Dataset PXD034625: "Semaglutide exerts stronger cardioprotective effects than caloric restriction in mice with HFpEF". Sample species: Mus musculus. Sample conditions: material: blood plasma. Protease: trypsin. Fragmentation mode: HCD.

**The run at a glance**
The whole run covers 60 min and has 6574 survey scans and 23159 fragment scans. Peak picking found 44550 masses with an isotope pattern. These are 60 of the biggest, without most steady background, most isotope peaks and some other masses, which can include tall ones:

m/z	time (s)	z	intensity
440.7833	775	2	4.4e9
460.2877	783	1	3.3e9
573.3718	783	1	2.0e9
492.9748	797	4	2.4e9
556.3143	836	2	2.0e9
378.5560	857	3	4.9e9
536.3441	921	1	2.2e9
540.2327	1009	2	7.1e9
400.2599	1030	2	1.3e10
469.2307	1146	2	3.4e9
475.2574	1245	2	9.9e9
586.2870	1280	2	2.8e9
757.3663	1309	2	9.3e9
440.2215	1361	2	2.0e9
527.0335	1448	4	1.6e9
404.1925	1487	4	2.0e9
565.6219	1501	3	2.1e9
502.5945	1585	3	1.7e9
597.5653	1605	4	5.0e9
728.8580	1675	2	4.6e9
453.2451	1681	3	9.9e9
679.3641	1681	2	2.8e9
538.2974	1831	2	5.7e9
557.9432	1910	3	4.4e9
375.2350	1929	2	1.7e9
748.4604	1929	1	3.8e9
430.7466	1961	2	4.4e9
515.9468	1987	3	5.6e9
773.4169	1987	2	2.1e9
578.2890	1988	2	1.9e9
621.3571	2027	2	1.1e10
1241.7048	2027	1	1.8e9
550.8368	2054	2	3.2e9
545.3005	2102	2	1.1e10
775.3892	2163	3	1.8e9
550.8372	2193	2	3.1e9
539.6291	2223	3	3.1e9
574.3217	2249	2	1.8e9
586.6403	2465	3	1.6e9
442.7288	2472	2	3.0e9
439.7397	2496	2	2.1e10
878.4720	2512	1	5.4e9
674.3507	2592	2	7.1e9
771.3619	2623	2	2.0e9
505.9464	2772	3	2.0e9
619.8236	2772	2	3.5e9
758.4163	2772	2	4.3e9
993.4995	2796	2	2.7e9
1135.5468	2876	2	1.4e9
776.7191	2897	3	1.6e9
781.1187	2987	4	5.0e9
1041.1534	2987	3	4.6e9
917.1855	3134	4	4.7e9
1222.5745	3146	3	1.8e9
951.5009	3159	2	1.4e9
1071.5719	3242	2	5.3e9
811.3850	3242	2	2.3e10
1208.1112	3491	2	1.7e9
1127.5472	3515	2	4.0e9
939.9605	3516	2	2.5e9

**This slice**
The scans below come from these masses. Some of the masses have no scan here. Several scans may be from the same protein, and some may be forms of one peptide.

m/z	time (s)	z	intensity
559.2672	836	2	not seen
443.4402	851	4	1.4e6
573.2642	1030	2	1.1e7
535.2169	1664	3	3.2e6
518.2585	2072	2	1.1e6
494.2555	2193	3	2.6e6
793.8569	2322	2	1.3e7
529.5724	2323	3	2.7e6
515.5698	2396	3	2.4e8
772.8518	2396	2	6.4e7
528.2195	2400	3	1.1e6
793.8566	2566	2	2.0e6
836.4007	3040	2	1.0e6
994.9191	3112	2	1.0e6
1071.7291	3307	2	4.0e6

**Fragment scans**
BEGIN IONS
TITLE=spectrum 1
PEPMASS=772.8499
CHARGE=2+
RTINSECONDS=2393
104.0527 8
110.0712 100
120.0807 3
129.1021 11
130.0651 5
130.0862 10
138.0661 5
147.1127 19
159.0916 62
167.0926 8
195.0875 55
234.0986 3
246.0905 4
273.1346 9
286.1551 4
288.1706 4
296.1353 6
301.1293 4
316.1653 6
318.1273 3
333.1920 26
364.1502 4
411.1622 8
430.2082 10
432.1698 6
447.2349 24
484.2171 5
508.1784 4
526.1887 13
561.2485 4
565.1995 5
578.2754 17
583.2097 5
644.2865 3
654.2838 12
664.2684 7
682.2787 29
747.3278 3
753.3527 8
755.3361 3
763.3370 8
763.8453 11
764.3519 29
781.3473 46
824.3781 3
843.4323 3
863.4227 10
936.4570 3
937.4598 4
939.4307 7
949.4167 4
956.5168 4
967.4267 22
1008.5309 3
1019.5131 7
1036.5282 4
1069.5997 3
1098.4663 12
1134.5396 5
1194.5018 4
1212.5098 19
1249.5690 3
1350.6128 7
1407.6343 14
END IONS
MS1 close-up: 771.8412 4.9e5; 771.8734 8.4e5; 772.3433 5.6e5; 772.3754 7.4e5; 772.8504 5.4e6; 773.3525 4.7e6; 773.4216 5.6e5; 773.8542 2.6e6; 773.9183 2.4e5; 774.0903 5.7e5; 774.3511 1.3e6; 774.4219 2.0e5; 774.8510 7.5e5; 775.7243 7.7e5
Suggested sequence: HGTDDGVVWMNWK [99%]
Fragment assignments: immonium H 110.0712; immonium W 159.0916; b2 195.0875; b8 781.3473; y5 764.3519; b7 682.2787; y2 333.1920; y3 447.2349; b9 967.4267; y1 147.1127; b11 1212.5098; y4 578.2754; y12 1407.6343; b5 526.1887; a7 654.2838; b10 1098.4663; prec-H2O 2+ 763.8453; y1-H2O 129.1021; y3-NH3 430.2082; y6 863.4227; y1-NH3 130.0862; internal NW-CO 273.1346; b4 411.1622; b8-H2O 763.3370; immonium M 104.0527; a2 167.0926; a8 753.3527; b7-H2O 664.2684; y8 1019.5131; a9 939.4307; y11 1350.6128; internal WMN 432.1698; b3 296.1353; y2-NH3 316.1653; b6-H2O 565.1995; b6 583.2097; b9 2+ 484.2171; y9 1134.5396; b11-H2O 1194.5018; internal NW 301.1293; y4-NH3 561.2485; internal MN 246.0905; b5-H2O 508.1784; internal VW 286.1551; b9-H2O 949.4167; y10 1249.5690; y5-NH3 747.3278; internal WM 318.1273
Further peaks fit a co-eluting peptide: YEALLLTHETSIR (2+), giving b3 364.1502; y7 843.4323; y8 956.5168; y9 1069.5997

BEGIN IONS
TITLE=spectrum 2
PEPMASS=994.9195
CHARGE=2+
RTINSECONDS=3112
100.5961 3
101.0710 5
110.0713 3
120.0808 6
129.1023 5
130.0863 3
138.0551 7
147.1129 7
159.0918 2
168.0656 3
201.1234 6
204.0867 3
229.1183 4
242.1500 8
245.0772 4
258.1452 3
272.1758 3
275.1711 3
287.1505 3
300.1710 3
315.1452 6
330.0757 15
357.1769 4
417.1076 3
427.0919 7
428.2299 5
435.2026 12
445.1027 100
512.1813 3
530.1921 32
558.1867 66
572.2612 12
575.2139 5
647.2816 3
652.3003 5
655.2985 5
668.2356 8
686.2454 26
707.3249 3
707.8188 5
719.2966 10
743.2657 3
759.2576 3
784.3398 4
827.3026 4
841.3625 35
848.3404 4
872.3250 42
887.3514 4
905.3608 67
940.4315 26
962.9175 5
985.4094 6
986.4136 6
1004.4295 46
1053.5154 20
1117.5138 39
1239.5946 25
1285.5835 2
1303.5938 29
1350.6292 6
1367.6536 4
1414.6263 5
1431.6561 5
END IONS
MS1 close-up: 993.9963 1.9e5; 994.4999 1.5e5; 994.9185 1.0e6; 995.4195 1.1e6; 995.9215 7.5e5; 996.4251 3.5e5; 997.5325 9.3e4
Suggested sequence: C[Pyro-carbamidomethyl]GEDLQWLVGEM[Oxidation]HC[Carbamidomethyl]QK [70%] / anything else [30%]
Fragment assignments: b4 445.1027; y7 905.3608; b5 558.1867; y8 1004.4295; b7 872.3250; y9 1117.5138; y7-CH4SO 841.3625; a5 530.1921; y10 1303.5938; b6 686.2454; y8-CH4SO 940.4315; y10-CH4SO 1239.5946; y9-CH4SO 1053.5154; b3 330.0757; y4 572.2612; y3 435.2026; y5 719.2966; b6-H2O 668.2356; internal LQ 242.1500; b4-H2O 427.0919; y1 147.1129; prec-NH3 2+ 986.4136; internal QW 315.1452; b8 985.4094; internal DL-CO 201.1234; y5-CH4SO 655.2985; internal LQW 428.2299; y11-NH3 2+ 707.8188; y11 1431.6561; y1-H2O 129.1023; y11-NH3 1414.6263; immonium Q 101.0710; prec-CH4SO 2+ 962.9175; y10 2+ 652.3003; y6 848.3404; internal ED 245.0772; internal DLQ 357.1769; y11-CH4SO 1367.6536; y7-H2O 887.3514; internal DL 229.1183; y6-CH4SO 784.3398; internal QW-CO 287.1505; immonium H 110.0713; a4 417.1076; internal WL-CO 272.1758; internal WL 300.1710; y1-NH3 130.0863; y2 275.1711; y2-NH3 258.1452; y11-H2O 2+ 707.3249; y10-H2O 1285.5835; immonium W 159.0918

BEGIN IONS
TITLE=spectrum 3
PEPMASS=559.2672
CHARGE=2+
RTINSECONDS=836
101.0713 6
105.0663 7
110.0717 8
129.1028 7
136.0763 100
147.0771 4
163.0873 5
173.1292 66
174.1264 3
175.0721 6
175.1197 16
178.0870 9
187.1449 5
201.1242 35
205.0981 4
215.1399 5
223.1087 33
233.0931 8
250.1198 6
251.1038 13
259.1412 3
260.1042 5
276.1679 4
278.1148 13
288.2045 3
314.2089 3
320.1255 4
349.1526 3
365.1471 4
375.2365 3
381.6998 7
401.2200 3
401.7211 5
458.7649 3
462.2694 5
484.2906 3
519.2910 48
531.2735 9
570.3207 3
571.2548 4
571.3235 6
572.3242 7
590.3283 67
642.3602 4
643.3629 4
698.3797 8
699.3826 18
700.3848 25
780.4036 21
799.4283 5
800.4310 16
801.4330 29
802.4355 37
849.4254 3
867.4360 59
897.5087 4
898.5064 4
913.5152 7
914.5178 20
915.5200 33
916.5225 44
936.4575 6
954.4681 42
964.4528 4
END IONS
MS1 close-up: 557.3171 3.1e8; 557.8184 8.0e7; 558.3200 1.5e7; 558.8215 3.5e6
Suggested sequence: YSSW[Trp->Kynurenin]AGSVTR [90%]
Fragment assignments: immonium Y 136.0763; y6 590.3283; internal VT-CO 173.1292; y8 867.4360; y5 519.2910; y9 954.4681; internal VT 201.1242; a2 223.1087; y7 780.4036; y1 175.1197; internal SW[Trp->Kynurenin] 278.1148; b2 251.1038; b2-H2O 233.0931; y7-H2O 2+ 381.6998; internal SW[Trp->Kynurenin]-CO 250.1198; internal SS 175.0721; y9-H2O 936.4575; y4 462.2694; internal SW[Trp->Kynurenin]-H2O 260.1042; b3-H2O 320.1255; y2 276.1679; internal SSW[Trp->Kynurenin] 365.1471; internal SS-CO 147.0771; y2-NH3 259.1412; y3 375.2365; internal SW[Trp->Kynurenin]A 349.1526; y8-H2O 849.4254

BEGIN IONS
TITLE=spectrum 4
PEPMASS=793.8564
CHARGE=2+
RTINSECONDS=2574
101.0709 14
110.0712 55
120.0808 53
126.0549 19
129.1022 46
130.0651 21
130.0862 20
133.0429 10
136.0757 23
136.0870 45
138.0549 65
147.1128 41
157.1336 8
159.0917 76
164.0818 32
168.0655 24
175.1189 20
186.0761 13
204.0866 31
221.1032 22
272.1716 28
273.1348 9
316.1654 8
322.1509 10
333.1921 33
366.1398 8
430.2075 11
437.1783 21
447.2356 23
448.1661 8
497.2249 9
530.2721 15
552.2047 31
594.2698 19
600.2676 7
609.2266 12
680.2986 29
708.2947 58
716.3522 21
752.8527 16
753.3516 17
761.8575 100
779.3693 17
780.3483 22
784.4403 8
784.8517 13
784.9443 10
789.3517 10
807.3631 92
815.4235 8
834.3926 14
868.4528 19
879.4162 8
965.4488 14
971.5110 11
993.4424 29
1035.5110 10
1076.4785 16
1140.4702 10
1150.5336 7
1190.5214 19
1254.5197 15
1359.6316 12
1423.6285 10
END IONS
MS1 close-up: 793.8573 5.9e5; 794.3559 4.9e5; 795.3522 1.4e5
Compared with scan 1, the neutral mass is about 42.01 Da heavier. The peaks in common include scan 1's y1, y2 and y3. Moved by the same mass: that scan's b10 to 1140.4702, b11 to 1254.5197.
Suggested sequence: [Delta:H(2)C(2)]-HGTDDGVVWM[Oxidation]NWK [85%] / anything else [15%]
Fragment assignments: prec-CH4SO 2+ 761.8575; b8 807.3631; immonium W 159.0917; b7 708.2947; immonium H 110.0712; y1-H2O 129.1022; a1 136.0870; y1 147.1128; y2 333.1921; b1 164.0818; b5 552.2047; a7 680.2986; b9 993.4424; y3 447.2356; y5 780.3483; b2 221.1032; y5-CH4SO 716.3522; b4 437.1783; y1-NH3 130.0862; b11-CH4SO 1190.5214; y4 594.2698; a8 779.3693; b10-CH4SO 1076.4785; y4-CH4SO 530.2721; b11 1254.5197; a9 965.4488; prec-H2O 2+ 784.8517; b6 609.2266; y12-CH4SO 1359.6316; y3-NH3 430.2075; y8-CH4SO 971.5110; b3 322.1509; b8-H2O 789.3517; y8 1035.5110; b10 1140.4702; y12 1423.6285; b9 2+ 497.2249; internal WM[Oxidation]N 448.1661; y6-CH4SO 815.4235; y6 879.4162; y2-NH3 316.1654; y9 1150.5336

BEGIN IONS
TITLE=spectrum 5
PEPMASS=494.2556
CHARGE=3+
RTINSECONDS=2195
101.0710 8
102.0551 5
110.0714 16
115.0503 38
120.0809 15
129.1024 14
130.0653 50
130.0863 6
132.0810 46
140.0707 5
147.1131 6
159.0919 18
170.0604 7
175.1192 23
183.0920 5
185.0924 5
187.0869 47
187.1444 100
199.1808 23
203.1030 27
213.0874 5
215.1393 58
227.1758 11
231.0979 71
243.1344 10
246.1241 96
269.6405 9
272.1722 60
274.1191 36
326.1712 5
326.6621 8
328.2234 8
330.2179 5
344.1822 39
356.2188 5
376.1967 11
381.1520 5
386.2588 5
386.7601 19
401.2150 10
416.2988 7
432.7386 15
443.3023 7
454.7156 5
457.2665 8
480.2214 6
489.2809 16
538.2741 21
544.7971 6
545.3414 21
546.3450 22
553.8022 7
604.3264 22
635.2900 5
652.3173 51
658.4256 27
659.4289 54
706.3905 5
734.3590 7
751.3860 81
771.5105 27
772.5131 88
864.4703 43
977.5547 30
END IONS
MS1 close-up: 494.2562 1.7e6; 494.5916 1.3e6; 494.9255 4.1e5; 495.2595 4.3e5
Suggested sequence: SWTELIVNHEPR [99%]
Fragment assignments: a2 246.1241; y6 751.3860; y2 272.1722; y5 652.3173; y7 864.4703; internal TEL 344.1822; b2 274.1191; y8 977.5547; y1 175.1192; y10 2+ 604.3264; y4 538.2741; immonium W 159.0919; y8 2+ 489.2809; immonium H 110.0714; y7 2+ 432.7386; y6 2+ 376.1967; y3 401.2150; y4 2+ 269.6405; internal TELI 457.2665; y5 2+ 326.6621; y9 2+ 553.8022; y6-NH3 734.3590; internal VNHE 480.2214; y9-H2O 2+ 544.7971; immonium E 102.0551; y5-NH3 635.2900; internal NHE 381.1520; internal TEL-H2O 326.1712; internal ELI 356.2188

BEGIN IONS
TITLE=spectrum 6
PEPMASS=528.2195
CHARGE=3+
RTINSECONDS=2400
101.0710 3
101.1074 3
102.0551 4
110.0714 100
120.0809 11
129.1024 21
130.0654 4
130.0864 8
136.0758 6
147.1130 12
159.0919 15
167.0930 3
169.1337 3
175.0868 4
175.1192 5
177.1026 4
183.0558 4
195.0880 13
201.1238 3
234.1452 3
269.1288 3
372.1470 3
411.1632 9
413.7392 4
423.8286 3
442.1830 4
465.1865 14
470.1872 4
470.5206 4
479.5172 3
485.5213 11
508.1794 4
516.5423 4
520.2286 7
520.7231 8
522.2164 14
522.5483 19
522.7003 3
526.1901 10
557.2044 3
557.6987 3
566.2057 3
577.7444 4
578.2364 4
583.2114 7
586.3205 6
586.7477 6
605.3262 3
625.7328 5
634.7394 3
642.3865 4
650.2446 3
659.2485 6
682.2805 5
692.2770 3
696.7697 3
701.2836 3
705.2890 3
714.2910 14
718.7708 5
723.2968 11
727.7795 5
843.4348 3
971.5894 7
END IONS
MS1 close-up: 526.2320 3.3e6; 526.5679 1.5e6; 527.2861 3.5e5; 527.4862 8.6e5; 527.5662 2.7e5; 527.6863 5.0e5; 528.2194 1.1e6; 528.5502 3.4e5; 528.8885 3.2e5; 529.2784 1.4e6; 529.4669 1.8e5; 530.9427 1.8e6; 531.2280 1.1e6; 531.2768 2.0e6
Suggested sequence: no reliable match

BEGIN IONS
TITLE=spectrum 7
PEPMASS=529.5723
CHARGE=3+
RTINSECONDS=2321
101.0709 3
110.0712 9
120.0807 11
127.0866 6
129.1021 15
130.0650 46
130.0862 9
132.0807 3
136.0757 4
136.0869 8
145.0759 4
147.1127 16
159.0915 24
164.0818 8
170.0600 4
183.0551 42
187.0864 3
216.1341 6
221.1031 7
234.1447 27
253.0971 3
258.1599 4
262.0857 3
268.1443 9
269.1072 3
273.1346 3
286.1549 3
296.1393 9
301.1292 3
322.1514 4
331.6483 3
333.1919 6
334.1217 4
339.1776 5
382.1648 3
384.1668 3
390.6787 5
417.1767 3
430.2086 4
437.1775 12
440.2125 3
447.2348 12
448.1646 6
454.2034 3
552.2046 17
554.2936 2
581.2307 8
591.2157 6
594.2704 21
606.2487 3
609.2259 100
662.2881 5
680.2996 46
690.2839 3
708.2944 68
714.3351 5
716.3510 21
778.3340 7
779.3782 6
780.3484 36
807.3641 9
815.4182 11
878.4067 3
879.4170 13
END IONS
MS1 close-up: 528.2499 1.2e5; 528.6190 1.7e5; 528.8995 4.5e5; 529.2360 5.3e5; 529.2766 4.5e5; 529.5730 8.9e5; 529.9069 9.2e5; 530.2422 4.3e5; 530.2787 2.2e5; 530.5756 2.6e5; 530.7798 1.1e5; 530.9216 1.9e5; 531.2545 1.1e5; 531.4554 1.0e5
Same neutral mass as scan 4, at another charge, but 4 min earlier. Shared peaks include scan 4's b7, b8, y1, y2, y3, y4, y5 and y6.
Suggested sequence: [Delta:H(2)C(2)]-HGTDDGVVWM[Oxidation]NWK [85%] / anything else [15%]
Fragment assignments: b6 609.2259; b7 708.2944; a7 680.2996; y5 780.3484; immonium W 159.0915; y5-CH4SO 716.3510; y4 594.2704; b5 552.2046; y1 147.1127; y1-H2O 129.1021; y6 879.4170; b4 437.1775; y3 447.2348; y6-CH4SO 815.4182; immonium H 110.0712; y1-NH3 130.0862; b8 807.3641; a1 136.0869; a6 581.2307; b1 164.0818; b2 221.1031; b6-H2O 591.2157; internal WM[Oxidation]N 448.1646; y2 333.1919; y5 2+ 390.6787; y3-NH3 430.2086; b3 322.1514; internal WM[Oxidation] 334.1217; internal VW-CO 258.1599; y5-NH3 2+ 382.1648; internal M[Oxidation]N 262.0857; internal NW-CO 273.1346; b7-H2O 690.2839; internal VW 286.1549; internal NW 301.1292; y6 2+ 440.2125

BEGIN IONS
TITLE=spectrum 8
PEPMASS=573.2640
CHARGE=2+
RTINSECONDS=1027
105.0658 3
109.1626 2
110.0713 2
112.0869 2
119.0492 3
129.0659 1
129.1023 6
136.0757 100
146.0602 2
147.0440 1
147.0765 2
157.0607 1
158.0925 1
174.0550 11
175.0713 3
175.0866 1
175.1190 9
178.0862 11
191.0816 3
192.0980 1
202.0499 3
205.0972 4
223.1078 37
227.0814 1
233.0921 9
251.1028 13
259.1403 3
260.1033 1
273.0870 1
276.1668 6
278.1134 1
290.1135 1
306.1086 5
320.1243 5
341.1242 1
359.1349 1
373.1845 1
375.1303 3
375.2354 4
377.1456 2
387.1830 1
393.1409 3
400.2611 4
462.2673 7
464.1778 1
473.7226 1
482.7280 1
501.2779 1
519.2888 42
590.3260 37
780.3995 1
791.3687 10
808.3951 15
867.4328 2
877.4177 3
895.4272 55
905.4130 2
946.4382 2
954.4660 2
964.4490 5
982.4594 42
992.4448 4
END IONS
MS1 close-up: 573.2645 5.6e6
Against scan 3, this peptide measures about 27.99 Da heavier. The peaks in common include that scan's b2, y1, y2, y3, y4, y5 and y6. Shifted by that mass: that scan's y7 to 808.3951, y8 to 895.4272, y9 to 982.4594.
Suggested sequence: YSSW[Dioxidation]AGSVTR [90%]
Fragment assignments: immonium Y 136.0757; y8 895.4272; y9 982.4594; y5 519.2888; y6 590.3260; a2 223.1078; y7 808.3951; b2 251.1028; y7-NH3 791.3687; y1 175.1190; b2-H2O 233.0921; y4 462.2673; y2 276.1668; y9-H2O 964.4490; internal SW[Dioxidation] 306.1086; b3-H2O 320.1243; y3 375.2354; internal SSW[Dioxidation] 393.1409; internal SS 175.0713; y8-H2O 877.4177; y2-NH3 259.1403; internal SSW[Dioxidation]-H2O 375.1303; internal SS-CO 147.0765; internal SW[Dioxidation]A 377.1456; immonium R-NH3 112.0869; internal SW[Dioxidation]-CO 278.1134; internal W[Dioxidation]A 290.1135; internal SW[Dioxidation]A-H2O 359.1349; internal AG 129.0659; y1-NH3 158.0925; internal SS-H2O 157.0607; y5-H2O 501.2779; y9-H2O 2+ 482.7280; internal SSW[Dioxidation]A 464.1778

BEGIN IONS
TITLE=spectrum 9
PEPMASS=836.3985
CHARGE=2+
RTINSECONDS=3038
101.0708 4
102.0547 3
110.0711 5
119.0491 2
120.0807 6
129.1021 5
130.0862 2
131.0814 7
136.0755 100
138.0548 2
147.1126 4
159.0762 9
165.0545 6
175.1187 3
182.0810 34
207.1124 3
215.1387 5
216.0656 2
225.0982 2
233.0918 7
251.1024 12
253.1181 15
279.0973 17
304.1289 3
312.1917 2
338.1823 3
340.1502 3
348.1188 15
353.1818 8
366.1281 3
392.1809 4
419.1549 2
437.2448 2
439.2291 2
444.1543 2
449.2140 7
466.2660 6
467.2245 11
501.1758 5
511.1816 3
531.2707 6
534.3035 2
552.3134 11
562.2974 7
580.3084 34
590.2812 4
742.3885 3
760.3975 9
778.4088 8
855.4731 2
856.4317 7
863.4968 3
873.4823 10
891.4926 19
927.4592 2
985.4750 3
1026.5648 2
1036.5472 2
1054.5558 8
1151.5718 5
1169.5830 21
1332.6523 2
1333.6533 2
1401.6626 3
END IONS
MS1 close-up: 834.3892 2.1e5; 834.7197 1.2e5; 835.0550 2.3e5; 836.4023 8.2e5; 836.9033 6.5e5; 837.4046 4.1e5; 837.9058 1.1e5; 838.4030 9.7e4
Suggested sequence: ELSHLPTLYDYSAY [99%]
Fragment assignments: immonium Y 136.0755; b5 580.3084; y1 182.0810; b10 1169.5830; b8 891.4926; internal YD 279.0973; y2 253.1181; internal DYS-H2O 348.1188; internal YS 251.1024; b4 467.2245; a5 552.3134; b8-H2O 873.4823; internal SA 159.0762; b7-H2O 760.3975; b7 778.4088; b9 1054.5558; b5-H2O 562.2974; internal YS-H2O 233.0918; b4-H2O 449.2140; internal SA-CO 131.0814; b10-H2O 1151.5718; immonium H 110.0711; a2 215.1387; internal LYD 392.1809; internal PTLYD 590.2812; a1 102.0547; internal LSH 338.1823; b12-H2O 1401.6626; a8 863.4968; internal DYS 366.1281; y3 340.1502; a4 439.2291; b11 M+1 1333.6533; internal SH 225.0982; internal LPT 312.1917; b9-H2O 1036.5472; b11 1332.6523; b8-H2O 2+ 437.2448; a9 1026.5648

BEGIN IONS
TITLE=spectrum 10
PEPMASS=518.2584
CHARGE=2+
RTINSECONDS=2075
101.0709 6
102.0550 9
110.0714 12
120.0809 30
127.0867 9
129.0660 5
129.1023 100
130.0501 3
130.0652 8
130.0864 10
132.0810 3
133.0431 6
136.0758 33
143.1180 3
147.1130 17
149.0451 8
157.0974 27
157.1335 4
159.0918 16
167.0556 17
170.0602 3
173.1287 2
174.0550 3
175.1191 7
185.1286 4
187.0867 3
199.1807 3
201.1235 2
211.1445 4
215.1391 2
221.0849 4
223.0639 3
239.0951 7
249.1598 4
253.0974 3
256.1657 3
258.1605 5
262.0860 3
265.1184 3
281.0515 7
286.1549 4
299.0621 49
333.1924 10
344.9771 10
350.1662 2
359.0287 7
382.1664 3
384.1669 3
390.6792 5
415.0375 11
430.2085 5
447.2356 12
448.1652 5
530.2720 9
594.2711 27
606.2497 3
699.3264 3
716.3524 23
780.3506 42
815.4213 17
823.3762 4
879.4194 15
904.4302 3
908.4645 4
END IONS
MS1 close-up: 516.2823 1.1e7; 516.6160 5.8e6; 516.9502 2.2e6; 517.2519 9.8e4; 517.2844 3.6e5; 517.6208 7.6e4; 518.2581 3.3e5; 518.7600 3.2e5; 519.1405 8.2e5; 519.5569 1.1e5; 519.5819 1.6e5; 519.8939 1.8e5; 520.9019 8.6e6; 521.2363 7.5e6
Compared with scan 1, the neutral mass is about 509.18 Da lighter. Recurring here: scan 1's y1, y2 and y3.
Suggested sequence: GVVWM[Oxidation]NWK [99%]
Fragment assignments: a2 129.1023; y5 780.3506; b2 157.0974; y4 594.2711; y5-CH4SO 716.3524; y1 147.1130; y6-CH4SO 815.4213; immonium W 159.0918; y6 879.4194; y3 447.2356; y1-NH3 130.0864; y2 333.1924; y4-CH4SO 530.2720; internal WM[Oxidation]N 448.1652; internal VW-CO 258.1605; y5 2+ 390.6792; y3-NH3 430.2085; internal VW 286.1549; y5-NH3 2+ 382.1664; internal M[Oxidation]N 262.0860; b3 256.1657

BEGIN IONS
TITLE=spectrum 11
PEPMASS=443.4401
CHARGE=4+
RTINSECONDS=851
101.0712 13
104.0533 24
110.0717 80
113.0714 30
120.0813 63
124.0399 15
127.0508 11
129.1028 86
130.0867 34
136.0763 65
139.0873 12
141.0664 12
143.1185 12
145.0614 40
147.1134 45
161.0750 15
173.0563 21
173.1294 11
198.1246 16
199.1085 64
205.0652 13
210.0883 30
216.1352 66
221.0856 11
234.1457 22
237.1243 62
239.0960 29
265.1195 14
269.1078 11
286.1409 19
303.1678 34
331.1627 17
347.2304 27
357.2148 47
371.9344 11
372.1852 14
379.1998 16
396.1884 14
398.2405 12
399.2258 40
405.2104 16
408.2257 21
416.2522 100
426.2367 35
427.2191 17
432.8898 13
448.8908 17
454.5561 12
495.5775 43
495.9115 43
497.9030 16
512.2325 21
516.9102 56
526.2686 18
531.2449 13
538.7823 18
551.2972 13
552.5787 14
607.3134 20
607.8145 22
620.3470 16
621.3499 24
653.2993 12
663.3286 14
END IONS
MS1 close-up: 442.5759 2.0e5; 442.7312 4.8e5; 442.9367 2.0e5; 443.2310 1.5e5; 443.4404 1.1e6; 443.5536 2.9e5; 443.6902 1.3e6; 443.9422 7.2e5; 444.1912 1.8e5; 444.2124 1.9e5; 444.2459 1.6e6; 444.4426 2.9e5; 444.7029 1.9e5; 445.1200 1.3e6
Suggested sequence: no confident match

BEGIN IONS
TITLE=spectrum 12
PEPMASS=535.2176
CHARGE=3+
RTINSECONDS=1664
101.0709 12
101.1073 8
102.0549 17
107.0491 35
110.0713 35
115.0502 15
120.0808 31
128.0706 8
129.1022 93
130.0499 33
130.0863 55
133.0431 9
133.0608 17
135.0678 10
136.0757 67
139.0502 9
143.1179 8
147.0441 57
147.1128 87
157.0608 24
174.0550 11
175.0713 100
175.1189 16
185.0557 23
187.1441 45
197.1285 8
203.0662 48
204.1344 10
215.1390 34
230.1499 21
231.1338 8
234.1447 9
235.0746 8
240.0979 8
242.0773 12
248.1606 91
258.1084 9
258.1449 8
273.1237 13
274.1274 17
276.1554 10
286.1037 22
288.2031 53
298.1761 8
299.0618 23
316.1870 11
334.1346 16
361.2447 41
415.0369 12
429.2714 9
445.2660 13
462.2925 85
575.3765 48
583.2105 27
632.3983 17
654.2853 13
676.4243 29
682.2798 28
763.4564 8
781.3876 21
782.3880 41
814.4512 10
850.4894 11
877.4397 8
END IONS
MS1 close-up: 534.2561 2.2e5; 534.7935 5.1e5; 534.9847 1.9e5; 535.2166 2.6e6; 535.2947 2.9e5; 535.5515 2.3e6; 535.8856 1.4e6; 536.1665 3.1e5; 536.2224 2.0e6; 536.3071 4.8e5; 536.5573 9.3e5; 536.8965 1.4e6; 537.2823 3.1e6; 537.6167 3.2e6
Suggested sequence: no peptide assigned

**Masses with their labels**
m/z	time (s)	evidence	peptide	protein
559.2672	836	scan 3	YSSW[Trp->Kynurenin]AGSVTR	C7
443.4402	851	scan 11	unassigned	-
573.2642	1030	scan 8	YSSW[Dioxidation]AGSVTR	C7
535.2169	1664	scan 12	unassigned	-
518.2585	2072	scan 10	GVVWM[Oxidation]NWK	Fgb
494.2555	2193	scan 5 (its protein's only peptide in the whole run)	SWTELIVNHEPR	Il2rg (rests on one peptide)
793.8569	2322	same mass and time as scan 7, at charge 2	[Delta:H(2)C(2)]-HGTDDGVVWM[Oxidation]NWK	Fgb
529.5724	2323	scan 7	[Delta:H(2)C(2)]-HGTDDGVVWM[Oxidation]NWK	Fgb
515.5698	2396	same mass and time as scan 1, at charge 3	HGTDDGVVWMNWK	Fgb
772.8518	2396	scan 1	HGTDDGVVWMNWK	Fgb
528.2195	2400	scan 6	unassigned	-
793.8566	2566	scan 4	[Delta:H(2)C(2)]-HGTDDGVVWM[Oxidation]NWK	Fgb
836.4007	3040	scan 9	ELSHLPTLYDYSAY	C7
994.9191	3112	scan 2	C[Pyro-carbamidomethyl]GEDLQWLVGEM[Oxidation]HC[Carbamidomethyl]QK (uncertain)	C7, if the peptide is right
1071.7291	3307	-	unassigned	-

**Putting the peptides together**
- Scans 1, 4, 7 and 10: 2 peptides of Fibrinogen beta chain (Fgb, Q8K0E8). These scans cover residues 449-461 of its 481 residues.
- Scans 3, 8 and 9: 2 peptides of Complement component C7 (C7, D3YXF5). These scans cover residues 278-291 and 403-412 of its 845 residues. Scan 2 may belong here too.